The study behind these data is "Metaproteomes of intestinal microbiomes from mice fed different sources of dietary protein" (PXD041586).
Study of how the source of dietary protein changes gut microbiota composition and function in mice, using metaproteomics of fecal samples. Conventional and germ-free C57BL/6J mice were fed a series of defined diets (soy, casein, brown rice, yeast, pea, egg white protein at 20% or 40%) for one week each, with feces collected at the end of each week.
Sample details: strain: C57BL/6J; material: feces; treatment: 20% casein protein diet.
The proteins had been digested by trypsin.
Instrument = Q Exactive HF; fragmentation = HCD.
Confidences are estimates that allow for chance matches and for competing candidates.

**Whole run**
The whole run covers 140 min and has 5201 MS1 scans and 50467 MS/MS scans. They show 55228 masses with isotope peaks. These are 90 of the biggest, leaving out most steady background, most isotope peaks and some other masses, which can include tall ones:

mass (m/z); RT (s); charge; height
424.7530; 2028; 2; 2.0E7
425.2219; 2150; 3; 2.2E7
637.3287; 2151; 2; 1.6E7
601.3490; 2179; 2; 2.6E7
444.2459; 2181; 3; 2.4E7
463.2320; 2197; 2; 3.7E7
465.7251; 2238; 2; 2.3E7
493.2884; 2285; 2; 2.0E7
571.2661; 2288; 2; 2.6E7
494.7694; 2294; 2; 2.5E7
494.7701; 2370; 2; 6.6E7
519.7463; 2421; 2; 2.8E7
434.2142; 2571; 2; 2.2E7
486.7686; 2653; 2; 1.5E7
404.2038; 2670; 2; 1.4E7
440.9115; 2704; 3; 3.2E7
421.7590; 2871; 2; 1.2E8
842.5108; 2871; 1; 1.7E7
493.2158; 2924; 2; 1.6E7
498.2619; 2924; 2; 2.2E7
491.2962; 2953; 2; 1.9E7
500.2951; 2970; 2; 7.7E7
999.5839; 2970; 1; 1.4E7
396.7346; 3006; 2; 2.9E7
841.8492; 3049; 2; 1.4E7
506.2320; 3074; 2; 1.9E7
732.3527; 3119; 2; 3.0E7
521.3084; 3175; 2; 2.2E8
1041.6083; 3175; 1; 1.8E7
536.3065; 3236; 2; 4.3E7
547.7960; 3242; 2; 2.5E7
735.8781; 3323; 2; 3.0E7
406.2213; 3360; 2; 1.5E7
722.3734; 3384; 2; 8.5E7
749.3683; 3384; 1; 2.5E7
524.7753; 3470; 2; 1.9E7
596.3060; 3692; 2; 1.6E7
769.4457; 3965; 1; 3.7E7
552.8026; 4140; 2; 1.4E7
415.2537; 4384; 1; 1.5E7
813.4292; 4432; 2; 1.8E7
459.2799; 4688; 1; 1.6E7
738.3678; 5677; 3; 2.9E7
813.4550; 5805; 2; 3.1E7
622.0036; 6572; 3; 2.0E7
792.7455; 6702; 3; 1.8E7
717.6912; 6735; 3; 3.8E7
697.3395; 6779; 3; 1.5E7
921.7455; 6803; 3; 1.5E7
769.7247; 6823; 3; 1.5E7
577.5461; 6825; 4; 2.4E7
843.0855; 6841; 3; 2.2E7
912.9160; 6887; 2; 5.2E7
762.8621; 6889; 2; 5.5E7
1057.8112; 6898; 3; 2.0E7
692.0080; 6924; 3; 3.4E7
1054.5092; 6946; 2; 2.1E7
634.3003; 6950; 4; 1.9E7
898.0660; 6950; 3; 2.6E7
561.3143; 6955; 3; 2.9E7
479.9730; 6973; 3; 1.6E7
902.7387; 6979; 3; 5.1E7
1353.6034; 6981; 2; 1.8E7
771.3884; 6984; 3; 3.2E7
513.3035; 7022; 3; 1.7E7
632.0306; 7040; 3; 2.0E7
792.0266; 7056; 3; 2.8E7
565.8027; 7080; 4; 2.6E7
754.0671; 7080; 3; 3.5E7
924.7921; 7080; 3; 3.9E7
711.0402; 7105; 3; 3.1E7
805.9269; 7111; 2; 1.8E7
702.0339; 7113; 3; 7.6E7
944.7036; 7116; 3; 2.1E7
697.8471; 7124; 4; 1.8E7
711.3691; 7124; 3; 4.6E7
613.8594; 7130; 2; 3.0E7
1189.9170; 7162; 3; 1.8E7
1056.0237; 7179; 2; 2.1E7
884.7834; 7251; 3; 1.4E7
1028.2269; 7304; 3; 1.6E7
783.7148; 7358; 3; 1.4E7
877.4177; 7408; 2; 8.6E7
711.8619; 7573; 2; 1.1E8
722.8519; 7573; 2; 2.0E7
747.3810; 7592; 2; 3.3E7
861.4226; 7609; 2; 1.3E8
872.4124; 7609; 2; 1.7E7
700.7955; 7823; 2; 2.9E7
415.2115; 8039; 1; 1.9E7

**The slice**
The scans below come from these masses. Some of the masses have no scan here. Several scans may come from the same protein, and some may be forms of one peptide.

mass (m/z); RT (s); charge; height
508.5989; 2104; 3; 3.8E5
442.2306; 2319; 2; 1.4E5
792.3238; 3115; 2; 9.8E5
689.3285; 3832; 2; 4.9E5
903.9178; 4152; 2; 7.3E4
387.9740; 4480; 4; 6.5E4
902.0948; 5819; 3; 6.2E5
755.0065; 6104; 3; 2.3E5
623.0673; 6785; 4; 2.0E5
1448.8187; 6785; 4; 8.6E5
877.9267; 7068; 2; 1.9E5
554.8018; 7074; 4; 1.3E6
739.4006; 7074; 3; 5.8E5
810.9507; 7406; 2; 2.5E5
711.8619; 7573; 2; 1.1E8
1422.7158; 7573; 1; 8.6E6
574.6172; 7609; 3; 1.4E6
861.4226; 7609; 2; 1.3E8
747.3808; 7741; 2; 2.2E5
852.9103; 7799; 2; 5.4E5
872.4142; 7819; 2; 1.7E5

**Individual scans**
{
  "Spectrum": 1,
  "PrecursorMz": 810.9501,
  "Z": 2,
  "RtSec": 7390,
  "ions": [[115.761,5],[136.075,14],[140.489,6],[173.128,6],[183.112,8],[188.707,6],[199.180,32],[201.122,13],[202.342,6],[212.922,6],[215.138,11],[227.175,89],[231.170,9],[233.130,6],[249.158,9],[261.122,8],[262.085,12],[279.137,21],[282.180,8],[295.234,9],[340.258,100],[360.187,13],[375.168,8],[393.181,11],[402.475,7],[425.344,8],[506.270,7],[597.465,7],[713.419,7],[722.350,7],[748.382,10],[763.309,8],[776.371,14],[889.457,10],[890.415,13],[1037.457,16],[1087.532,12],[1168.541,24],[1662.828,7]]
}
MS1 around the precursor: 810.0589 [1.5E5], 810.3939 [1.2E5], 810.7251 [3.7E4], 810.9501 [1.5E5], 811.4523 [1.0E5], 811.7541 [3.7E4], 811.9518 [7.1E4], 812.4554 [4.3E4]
Identified fragments:
136.075 → immonium Y
199.180 → a2
215.138 → y2-64
227.175 → b2
233.130 → int(PY-28)
261.122 → int(PY)
262.085 → int(NM(+15.99))
279.137 → y2
340.258 → b3
375.168 → y3-18
393.181 → y3
506.270 → y4
722.350 → y6
890.415 → y8-18
1168.541 → y10
Peptide: ILLLPYVSSELNM(+15.99)I
Estimated confidence: 0.99
Protein: Serpin B6 (Serpinb6, Q60854, Mus musculus)

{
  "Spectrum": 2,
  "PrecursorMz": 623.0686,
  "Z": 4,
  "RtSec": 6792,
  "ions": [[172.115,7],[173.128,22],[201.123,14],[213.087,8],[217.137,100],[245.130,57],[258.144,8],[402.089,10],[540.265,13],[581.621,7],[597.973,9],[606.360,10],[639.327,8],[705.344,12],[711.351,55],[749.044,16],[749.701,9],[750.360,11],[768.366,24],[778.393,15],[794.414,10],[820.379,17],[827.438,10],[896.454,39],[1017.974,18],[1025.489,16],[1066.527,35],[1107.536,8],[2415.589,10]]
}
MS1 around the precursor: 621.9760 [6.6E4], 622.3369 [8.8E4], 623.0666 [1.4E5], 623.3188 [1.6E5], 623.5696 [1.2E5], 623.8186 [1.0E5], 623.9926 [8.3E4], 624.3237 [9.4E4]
Identified fragments:
173.128 → int(LS-28)
201.123 → int(LS)
213.087 → int(PD)
217.137 → a2
245.130 → b2
258.144 → y2-18
540.265 → y4
639.327 → y5
711.351 → y18^3
749.044 → y19^3
750.360 → y6-18
768.366 → y6
827.438 → y14^2
1066.527 → y18^2
1107.536 → b19^2
Peptide: IMLPDEHVELSTVEKEVTYEK
Estimated confidence: 0.90
Protein: Serpin B6 (Serpinb6, Q60854, Mus musculus)

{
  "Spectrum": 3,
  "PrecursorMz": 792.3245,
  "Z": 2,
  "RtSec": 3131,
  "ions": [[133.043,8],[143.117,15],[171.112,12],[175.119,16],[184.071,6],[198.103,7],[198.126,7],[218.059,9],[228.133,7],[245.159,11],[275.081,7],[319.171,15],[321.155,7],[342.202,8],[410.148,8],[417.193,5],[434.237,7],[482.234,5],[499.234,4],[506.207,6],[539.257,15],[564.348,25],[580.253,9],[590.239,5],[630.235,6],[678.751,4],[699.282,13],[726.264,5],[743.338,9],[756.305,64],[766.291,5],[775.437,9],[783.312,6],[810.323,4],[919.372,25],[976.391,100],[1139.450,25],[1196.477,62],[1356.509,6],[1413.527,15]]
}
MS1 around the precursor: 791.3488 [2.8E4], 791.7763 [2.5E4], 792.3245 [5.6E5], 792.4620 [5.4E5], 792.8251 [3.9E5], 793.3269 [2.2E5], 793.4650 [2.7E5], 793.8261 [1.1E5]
Identified fragments:
133.043 → immonium C(cam)
143.117 → a2
171.112 → b2
175.119 → y1
218.059 → int(GC(+57.02))
228.133 → b3
275.081 → int(GC(+57.02)G)
319.171 → y3
482.234 → y4
539.257 → y5
590.239 → b6-18
678.751 → y12^2
699.282 → y6
756.305 → y7
783.312 → precursor-18^2
810.323 → b8-18
919.372 → y8
976.391 → y9
1139.450 → y10
1196.477 → y11
1356.509 → y12
1413.527 → y13
Peptide: GLGC(+57.02)GYGYGC(+57.02)GYGSR
Estimated confidence: 0.99
Protein: Keratin-associated protein 6-5 (Krtap6-5, Q925H3, Mus musculus) (or a close relative), a common contaminant

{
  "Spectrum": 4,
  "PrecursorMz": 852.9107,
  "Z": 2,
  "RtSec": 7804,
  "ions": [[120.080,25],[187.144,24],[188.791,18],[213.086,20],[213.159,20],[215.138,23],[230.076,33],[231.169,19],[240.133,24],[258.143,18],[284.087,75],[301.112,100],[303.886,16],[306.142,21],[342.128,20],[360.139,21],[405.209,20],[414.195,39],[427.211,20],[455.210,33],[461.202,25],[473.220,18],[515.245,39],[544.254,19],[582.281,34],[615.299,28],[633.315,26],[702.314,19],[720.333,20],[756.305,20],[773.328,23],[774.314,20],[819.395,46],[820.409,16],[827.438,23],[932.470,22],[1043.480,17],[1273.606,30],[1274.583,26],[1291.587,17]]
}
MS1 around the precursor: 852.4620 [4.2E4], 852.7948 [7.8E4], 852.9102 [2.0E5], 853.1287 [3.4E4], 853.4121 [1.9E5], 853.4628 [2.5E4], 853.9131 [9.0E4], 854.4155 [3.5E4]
Identified fragments:
120.080 → immonium F
187.144 → int(TI-28)
215.138 → int(TI)
230.076 → y2
240.133 → b3-18
258.143 → b3
284.087 → y3-17
301.112 → y3
306.142 → int(SAF)
342.128 → int(EET-18)
360.139 → int(EET)
405.209 → b4
414.195 → y4
473.220 → int(IEET)
515.245 → y5
615.299 → b6-18
633.315 → b6
756.305 → y7-17
773.328 → y7
819.395 → b7
932.470 → b8
1273.606 → b11-18
1291.587 → b11
Peptide: VSAFIDWIEETIAN(-17.03)N
Estimated confidence: 0.35
Could also be: VSAFIDWIEETIANN(-17.03) (confidence 0.35)
Protein: Chymotrypsin-like elastase family member 3B (Cela3b, Q9CQ52, Mus musculus), if the peptide is right

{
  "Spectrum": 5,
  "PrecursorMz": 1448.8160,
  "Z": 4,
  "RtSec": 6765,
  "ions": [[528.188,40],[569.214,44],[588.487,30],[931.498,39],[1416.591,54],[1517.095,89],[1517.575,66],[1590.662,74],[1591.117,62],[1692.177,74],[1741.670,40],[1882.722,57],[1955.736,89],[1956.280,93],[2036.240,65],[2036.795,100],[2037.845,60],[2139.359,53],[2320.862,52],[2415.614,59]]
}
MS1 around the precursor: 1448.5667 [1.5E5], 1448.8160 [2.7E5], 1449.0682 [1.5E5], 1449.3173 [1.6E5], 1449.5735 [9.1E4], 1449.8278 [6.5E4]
Identified fragments: nothing assigned
Peptide: unknown

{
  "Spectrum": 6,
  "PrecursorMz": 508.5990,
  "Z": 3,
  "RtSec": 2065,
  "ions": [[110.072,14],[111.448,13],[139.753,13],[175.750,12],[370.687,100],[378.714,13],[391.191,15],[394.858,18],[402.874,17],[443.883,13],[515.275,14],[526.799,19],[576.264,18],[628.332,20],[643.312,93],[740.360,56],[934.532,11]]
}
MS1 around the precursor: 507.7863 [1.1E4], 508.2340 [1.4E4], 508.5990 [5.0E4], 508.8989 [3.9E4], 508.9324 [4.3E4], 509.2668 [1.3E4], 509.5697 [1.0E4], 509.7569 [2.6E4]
Identified fragments: nothing assigned
Peptide: no peptide assigned

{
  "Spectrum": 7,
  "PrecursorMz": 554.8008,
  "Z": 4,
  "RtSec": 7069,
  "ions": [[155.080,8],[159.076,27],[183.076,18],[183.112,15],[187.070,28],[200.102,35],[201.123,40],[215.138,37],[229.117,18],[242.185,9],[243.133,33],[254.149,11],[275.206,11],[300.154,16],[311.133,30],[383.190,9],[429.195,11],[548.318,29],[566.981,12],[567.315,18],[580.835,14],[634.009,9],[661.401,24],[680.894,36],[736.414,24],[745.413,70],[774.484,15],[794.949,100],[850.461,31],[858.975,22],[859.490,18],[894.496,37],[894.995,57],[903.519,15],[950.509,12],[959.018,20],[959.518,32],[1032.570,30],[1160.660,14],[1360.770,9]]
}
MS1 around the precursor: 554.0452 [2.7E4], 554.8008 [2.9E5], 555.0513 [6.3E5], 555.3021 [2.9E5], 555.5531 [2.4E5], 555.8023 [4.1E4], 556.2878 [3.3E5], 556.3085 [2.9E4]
Identified fragments:
159.076 → a2
183.112 → int(SL-18)
187.070 → b2
200.102 → int(AQ)
201.123 → int(SL)
215.138 → int(LE-28)
229.117 → int(DL)
242.185 → int(LK)
243.133 → int(LE)
275.206 → y2
300.154 → b3
429.195 → b4
548.318 → y4
580.835 → y9^2
661.401 → y5
680.894 → y11^2
736.414 → y12-18^2
745.413 → y12^2
774.484 → y6
794.949 → y13^2
850.461 → y14-17^2
858.975 → y14^2
894.496 → y15^2
894.995 → y15^2 13C
903.519 → y7
950.509 → y16-17^2
959.018 → y16^2
959.518 → y16^2 13C
1032.570 → y8
1160.660 → y9
1360.770 → y11
Peptide: ADLEAQVESLKEELLC(+57.02)LKK
Estimated confidence: 0.99
Protein: Keratin, type I cuticular Ha5 (Krt35, Q497I4, Mus musculus) (or a close relative), a common contaminant

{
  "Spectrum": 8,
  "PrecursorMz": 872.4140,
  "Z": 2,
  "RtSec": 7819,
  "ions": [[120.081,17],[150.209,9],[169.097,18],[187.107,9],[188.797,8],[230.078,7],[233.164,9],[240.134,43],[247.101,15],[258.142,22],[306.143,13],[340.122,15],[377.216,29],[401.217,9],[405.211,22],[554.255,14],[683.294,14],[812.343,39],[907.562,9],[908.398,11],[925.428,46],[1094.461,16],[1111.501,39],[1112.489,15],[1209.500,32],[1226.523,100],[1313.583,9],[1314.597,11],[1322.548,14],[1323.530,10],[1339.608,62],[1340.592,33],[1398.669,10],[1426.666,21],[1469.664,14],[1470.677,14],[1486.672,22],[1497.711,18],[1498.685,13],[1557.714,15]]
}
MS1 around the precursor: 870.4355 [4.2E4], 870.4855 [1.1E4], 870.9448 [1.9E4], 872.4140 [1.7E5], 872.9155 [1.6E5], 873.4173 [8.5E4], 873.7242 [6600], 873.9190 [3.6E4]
Identified fragments:
120.081 → immonium F
169.097 → b2-18
187.107 → b2
230.078 → y2-17
240.134 → b3-18
247.101 → y2
258.142 → b3
306.143 → int(SAF)
377.216 → a4
405.211 → b4
683.294 → y6
812.343 → y7
908.398 → y8-17
925.428 → y8
1094.461 → y9-17
1111.501 → y9
1209.500 → y10-17
1226.523 → y10
1313.583 → b11
1314.597 → b11 13C
1339.608 → y11
1426.666 → b12
1469.664 → y12-17
1470.677 → y12-17 13C
1486.672 → y12
1497.711 → b13
1557.714 → y13
Peptide: VSAFIDWIEETIANN + a sodium ion in place of a proton (+21.982 Da) (site open)
Estimated confidence: 0.90
Protein: Chymotrypsin-like elastase family member 3B (Cela3b, Q9CQ52, Mus musculus)

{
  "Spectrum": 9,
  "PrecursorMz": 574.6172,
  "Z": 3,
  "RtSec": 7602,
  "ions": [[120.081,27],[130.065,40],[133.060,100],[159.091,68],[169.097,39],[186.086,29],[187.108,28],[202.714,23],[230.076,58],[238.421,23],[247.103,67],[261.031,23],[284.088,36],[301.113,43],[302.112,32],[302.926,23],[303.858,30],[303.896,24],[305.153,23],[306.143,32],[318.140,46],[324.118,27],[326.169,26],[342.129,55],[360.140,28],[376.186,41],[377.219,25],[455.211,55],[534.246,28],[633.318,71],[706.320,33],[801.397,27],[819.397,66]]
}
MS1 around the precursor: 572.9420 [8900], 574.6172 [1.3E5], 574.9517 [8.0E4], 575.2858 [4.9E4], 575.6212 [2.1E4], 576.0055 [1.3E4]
Identified fragments:
120.081 → immonium F
133.060 → y1
159.091 → immonium W
169.097 → b2-18
186.086 → int(AN)
187.108 → b2
230.076 → y2-17
247.103 → y2
301.113 → y3-17
302.112 → int(DW)
306.143 → int(SAF)
318.140 → y3
342.129 → int(EET-18)
360.140 → int(EET)
376.186 → int(FID)
633.318 → b6
801.397 → b7-18
819.397 → b7
Peptide: VSAFIDWIEETIANN
Estimated confidence: 0.90
Protein: Chymotrypsin-like elastase family member 3B (Cela3b, Q9CQ52, Mus musculus)

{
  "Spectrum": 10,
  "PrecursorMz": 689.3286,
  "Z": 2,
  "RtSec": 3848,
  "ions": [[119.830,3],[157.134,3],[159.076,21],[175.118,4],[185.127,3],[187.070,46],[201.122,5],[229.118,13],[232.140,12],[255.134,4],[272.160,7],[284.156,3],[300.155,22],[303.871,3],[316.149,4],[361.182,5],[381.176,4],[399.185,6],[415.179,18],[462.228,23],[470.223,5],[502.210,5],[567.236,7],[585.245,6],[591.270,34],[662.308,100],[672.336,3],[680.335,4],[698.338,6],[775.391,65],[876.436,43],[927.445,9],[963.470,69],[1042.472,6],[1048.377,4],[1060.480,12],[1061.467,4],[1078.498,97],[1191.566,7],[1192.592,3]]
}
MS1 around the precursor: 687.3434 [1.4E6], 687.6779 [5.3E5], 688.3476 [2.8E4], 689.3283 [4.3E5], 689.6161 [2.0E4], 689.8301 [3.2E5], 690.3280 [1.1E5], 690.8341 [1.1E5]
Identified fragments:
157.134 → int(AL-28)
159.076 → a2
175.118 → y1
185.127 → int(AL)
187.070 → b2
201.122 → int(LD-28)
229.118 → int(LD)
232.140 → y2
272.160 → a3
300.155 → b3
316.149 → int(LDS)
361.182 → y3
415.179 → b4
462.228 → y4
502.210 → b5
585.245 → b6-18
591.270 → y5
662.308 → y6
698.338 → b7-18
775.391 → y7
876.436 → y8
963.470 → y9
1060.480 → y10-18
1061.467 → y10-17
1078.498 → y10
Peptide: DALDSTLAETEGR
Estimated confidence: 0.99
Protein: Keratin, type I cuticular Ha5 (Krt35, Q497I4, Mus musculus) (or a close relative), a common contaminant

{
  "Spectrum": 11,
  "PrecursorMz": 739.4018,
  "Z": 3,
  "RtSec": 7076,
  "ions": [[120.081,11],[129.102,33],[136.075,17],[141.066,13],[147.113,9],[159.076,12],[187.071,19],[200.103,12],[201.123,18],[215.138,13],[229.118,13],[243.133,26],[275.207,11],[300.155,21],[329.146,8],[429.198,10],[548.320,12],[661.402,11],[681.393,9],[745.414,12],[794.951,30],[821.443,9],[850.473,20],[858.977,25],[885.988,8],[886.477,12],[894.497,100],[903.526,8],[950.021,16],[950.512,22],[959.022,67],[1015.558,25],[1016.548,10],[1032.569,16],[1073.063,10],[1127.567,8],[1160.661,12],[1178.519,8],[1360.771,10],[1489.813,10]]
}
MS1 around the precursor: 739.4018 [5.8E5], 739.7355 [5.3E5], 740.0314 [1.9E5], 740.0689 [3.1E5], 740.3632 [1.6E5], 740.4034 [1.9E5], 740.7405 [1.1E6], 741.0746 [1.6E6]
The same neutral mass as scan 7, at another charge and at about the same time. Recurring here: that scan's y8, y9, y11, y12^2, y13^2, y14^2, y15^2 and y16^2.
Identified fragments:
129.102 → y1-18
147.113 → y1
159.076 → a2
187.071 → b2
200.103 → int(AQ)
201.123 → int(SL)
215.138 → int(LE-28)
229.118 → int(DL)
243.133 → int(LE)
275.207 → y2
300.155 → b3
329.146 → int(EAQ)
429.198 → b4
548.320 → y4
661.402 → y5
745.414 → y12^2
794.951 → y13^2
850.473 → y14-17^2
858.977 → y14^2
885.988 → y15-17^2
894.497 → y15^2
903.526 → y7
950.021 → y16-18^2
950.512 → y16-17^2
959.022 → y16^2
1015.558 → y17^2
1032.569 → y8
1073.063 → y18^2
1160.661 → y9
1360.771 → y11
1489.813 → y12
Peptide: ADLEAQVESLKEELLC(+57.02)LKK
Estimated confidence: 0.99
Protein: Keratin, type I cuticular Ha5 (Krt35, Q497I4, Mus musculus) (or a close relative), a common contaminant

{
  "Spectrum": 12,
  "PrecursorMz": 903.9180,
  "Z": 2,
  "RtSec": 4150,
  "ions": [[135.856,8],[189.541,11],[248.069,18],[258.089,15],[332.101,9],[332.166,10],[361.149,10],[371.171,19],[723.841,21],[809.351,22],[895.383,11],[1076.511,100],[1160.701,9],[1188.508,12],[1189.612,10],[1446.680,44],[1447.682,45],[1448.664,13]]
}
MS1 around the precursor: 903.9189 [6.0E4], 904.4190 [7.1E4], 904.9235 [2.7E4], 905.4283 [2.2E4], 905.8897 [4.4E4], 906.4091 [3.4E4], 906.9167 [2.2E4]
Identified fragments:
248.069 → b2
258.089 → int(PC(+57.02))
361.149 → b3
371.171 → int(C(+57.02)LP)
723.841 → y14^2
809.351 → y8
1076.511 → y11
1446.680 → y14
1447.682 → y14 13C
Peptide: SC(+57.02)LPC(+57.02)LPAVSC(+57.02)STGAAR
Estimated confidence: 0.90
Protein: Keratin, type I cuticular Ha5 (Krt35, Q497I4, Mus musculus) (or a close relative), a common contaminant

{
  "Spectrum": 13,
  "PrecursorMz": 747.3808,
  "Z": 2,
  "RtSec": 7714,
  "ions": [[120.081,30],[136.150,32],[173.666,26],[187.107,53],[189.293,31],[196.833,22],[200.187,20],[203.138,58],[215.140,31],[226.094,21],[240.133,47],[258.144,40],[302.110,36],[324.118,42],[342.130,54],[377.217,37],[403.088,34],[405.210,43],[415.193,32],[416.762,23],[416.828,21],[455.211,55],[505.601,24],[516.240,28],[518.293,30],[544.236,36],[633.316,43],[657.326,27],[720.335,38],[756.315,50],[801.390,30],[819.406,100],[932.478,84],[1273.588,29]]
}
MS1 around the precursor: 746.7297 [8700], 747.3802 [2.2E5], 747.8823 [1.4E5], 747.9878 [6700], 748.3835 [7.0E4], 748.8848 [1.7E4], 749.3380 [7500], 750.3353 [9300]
Relative to scan 9, the neutral mass is about 228.08 Da lighter. Recurring here: scan 9's b2, b6 and b7.
Identified fragments:
120.081 → immonium F
187.107 → b2
203.138 → y2
215.140 → int(TI)
240.133 → b3-18
258.144 → b3
302.110 → int(DW)
377.217 → a4
405.210 → b4
415.193 → int(IDW)
518.293 → b5
544.236 → int(DWIE)
633.316 → b6
801.390 → b7-18
819.406 → b7
932.478 → b8
1273.588 → b11-18
Peptide: VSAFIDWIEETIA
Estimated confidence: 0.99
Protein: Chymotrypsin-like elastase family member 3B (Cela3b, Q9CQ52, Mus musculus)

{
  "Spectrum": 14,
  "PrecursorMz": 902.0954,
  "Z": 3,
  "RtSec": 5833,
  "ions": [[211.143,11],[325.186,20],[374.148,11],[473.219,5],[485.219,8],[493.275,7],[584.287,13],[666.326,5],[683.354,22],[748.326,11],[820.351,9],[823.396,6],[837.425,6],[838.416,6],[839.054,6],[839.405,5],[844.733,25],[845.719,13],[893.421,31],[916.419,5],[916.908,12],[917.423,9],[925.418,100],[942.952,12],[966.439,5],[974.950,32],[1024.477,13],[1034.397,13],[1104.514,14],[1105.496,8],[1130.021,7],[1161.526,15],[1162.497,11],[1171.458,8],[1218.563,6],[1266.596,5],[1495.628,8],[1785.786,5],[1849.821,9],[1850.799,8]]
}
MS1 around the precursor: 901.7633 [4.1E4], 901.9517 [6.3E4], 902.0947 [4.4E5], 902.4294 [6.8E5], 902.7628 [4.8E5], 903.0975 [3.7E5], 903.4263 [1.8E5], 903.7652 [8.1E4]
Identified fragments:
211.143 → int(PL)
325.186 → int(PLN)
374.148 → int(NC(+57.02)V)
473.219 → int(NC(+57.02)VV)
485.219 → int(PLNC(+57.02))
584.287 → int(PLNC(+57.02)V)
683.354 → int(PLNC(+57.02)VV)
748.326 → y13^2
820.351 → y15^2
837.425 → b8-18
838.416 → b8-17
844.733 → y23^3
893.421 → y17-64^2
916.419 → y17-18^2
916.908 → y17-17^2
925.418 → y17^2
942.952 → y18-64^2
966.439 → y18-17^2
974.950 → y18^2
1024.477 → y19^2
1034.397 → y9
1104.514 → y20^2
1161.526 → y21^2
1171.458 → y10
1266.596 → y23^2
1495.628 → y13
1849.821 → y17
Peptide: ATPLNC(+57.02)VVPLGSPLNHGC(+57.02)GTM(+15.99)YSSR
Estimated confidence: 0.90
Protein: Keratin-associated protein 7-1 (Krtap7-1, Q9D3I6, Mus musculus) (or a close relative), a common contaminant

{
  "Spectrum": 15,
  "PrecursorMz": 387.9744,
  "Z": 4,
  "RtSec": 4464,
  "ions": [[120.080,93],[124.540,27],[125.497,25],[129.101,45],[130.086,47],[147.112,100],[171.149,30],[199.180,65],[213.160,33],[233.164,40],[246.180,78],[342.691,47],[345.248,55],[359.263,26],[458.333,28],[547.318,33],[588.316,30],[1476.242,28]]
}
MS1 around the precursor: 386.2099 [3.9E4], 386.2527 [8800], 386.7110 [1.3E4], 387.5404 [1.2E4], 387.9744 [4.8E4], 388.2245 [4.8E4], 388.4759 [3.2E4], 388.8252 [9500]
Identified fragments: nothing assigned
Peptide: no peptide assigned

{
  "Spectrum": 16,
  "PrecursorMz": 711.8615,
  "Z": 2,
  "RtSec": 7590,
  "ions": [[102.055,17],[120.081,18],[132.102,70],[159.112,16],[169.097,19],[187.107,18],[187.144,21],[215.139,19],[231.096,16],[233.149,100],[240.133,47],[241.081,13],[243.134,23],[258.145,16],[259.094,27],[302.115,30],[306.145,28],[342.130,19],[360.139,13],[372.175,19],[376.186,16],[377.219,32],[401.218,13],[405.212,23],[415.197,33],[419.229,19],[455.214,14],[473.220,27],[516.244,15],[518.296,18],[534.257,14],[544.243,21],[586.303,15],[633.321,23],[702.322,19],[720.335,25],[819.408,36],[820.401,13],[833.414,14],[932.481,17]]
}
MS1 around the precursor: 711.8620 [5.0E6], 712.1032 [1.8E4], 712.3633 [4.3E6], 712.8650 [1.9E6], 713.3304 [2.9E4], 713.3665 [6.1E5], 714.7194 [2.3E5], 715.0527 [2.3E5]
Compared with scan 13, the neutral mass is about 71.04 Da lighter. The peaks in common include scan 13's b2, b3, b4, b5, b6, b7 and b8. Moved by the same mass: scan 13's y2 to 132.102 (y1 here).
Identified fragments:
102.055 → immonium E
120.081 → immonium F
132.102 → y1
159.112 → a2
169.097 → b2-18
187.107 → b2
215.139 → y2-18
231.096 → int(ET)
233.149 → y2
240.133 → b3-18
241.081 → int(EE-18)
243.134 → int(IE)
258.145 → b3
259.094 → int(EE)
302.115 → int(DW)
306.145 → int(SAF)
342.130 → int(EET-18)
360.139 → int(EET)
372.175 → int(IEE)
376.186 → int(FID)
377.219 → a4
405.212 → b4
415.197 → int(IDW)
419.229 → int(SAFI)
473.220 → y4-18
518.296 → b5
586.303 → y5-18
633.321 → b6
819.408 → b7
932.481 → b8
Peptide: VSAFIDWIEETI
Estimated confidence: 0.99
Protein: Chymotrypsin-like elastase family member 3B (Cela3b, Q9CQ52, Mus musculus)

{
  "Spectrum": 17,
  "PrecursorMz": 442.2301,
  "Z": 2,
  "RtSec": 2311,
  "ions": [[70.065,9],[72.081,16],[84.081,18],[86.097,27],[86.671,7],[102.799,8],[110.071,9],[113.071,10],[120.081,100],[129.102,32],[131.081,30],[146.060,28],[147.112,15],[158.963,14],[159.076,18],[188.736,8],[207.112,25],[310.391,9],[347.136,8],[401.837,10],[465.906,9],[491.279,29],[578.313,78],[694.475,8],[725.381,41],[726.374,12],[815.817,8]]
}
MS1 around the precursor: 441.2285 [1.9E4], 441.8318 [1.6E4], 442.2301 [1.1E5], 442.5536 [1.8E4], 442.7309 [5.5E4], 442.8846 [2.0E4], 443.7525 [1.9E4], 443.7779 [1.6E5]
Identified fragments:
84.081 → immonium K-17
86.097 → immonium L/I
120.081 → immonium F
129.102 → y1-18
131.081 → a2
147.112 → y1
159.076 → b2
491.279 → y5
578.313 → y6
725.381 → y7
Peptide: ASFSSGSLK
Estimated confidence: 0.85
Protein: Keratin, type I cuticular Ha5 (Krt35, Q497I4, Mus musculus) (or a close relative), a common contaminant

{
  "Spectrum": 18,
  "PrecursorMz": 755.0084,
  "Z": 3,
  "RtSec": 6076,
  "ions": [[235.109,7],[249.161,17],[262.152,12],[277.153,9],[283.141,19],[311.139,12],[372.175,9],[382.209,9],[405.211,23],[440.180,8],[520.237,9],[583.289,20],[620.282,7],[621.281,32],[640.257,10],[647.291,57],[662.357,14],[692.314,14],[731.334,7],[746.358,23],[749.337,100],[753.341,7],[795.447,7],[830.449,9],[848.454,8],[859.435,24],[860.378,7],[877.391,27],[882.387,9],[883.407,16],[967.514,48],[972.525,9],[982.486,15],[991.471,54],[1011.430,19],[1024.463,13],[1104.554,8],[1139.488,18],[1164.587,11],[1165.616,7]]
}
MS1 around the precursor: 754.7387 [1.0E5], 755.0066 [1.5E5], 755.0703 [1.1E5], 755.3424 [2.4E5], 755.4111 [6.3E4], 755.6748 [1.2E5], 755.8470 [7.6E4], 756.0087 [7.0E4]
Identified fragments:
262.152 → y2
283.141 → a2
311.139 → b2
372.175 → int(ELE)
440.180 → b3
520.237 → y4
621.281 → y5
640.257 → b5
692.314 → y6
731.334 → y7-18
749.337 → y7
753.341 → b6
860.378 → y8-17
877.391 → y8
882.387 → b7
1011.430 → b8
1024.463 → y9
1139.488 → y10
Peptide: FYEAELEELDFQGATEESR
Estimated confidence: 0.99
Protein: Serpin B6 (Serpinb6, Q60854, Mus musculus)

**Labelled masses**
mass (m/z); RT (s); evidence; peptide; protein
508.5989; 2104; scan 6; unknown; -
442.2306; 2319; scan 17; ASFSSGSLK; Krt35 (or a close relative), a contaminant
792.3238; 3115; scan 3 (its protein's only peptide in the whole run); GLGC(+57.02)GYGYGC(+57.02)GYGSR; Krtap6-5 (or a close relative), a contaminant (rests on one peptide)
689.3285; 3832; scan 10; DALDSTLAETEGR; Krt35 (or a close relative), a contaminant
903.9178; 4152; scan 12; SC(+57.02)LPC(+57.02)LPAVSC(+57.02)STGAAR; Krt35 (or a close relative), a contaminant
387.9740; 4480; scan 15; unknown; -
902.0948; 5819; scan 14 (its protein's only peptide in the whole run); ATPLNC(+57.02)VVPLGSPLNHGC(+57.02)GTM(+15.99)YSSR; Krtap7-1 (or a close relative), a contaminant (rests on one peptide)
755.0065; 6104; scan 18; FYEAELEELDFQGATEESR; Serpinb6
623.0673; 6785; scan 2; IMLPDEHVELSTVEKEVTYEK; Serpinb6
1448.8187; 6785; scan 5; unknown; -
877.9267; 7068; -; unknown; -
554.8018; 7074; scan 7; ADLEAQVESLKEELLC(+57.02)LKK; Krt35 (or a close relative), a contaminant
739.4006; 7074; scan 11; ADLEAQVESLKEELLC(+57.02)LKK; Krt35 (or a close relative), a contaminant
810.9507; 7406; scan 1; ILLLPYVSSELNM(+15.99)I; Serpinb6
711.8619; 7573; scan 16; VSAFIDWIEETI; Cela3b
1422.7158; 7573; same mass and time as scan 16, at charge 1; VSAFIDWIEETI; Cela3b
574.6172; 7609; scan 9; VSAFIDWIEETIANN; Cela3b
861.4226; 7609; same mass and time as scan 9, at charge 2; VSAFIDWIEETIANN; Cela3b
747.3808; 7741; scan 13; VSAFIDWIEETIA; Cela3b
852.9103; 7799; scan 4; VSAFIDWIEETIAN(-17.03)N (only a guess); Cela3b, if the peptide is right
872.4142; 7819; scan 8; VSAFIDWIEETIANN + a sodium ion in place of a proton (+21.982 Da) (site open); Cela3b

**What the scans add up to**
- Scans 1, 2 and 18: 3 peptides of Serpin B6 (Serpinb6, Q60854, Mus musculus). These scans cover residues 115-133 and 220-254 of its 378 residues.
- Scans 7, 10, 11, 12 and 17: 4 peptides of Keratin, type I cuticular Ha5 (Krt35, Q497I4, Mus musculus), a common contaminant. These scans cover residues 8-16, 215-233, 335-347 and 422-438 of its 455 residues.
- Scans 8, 9, 13 and 16: 3 peptides of Chymotrypsin-like elastase family member 3B (Cela3b, Q9CQ52, Mus musculus). These scans cover residues 255-269 of its 269 residues. Scan 4 may belong here too.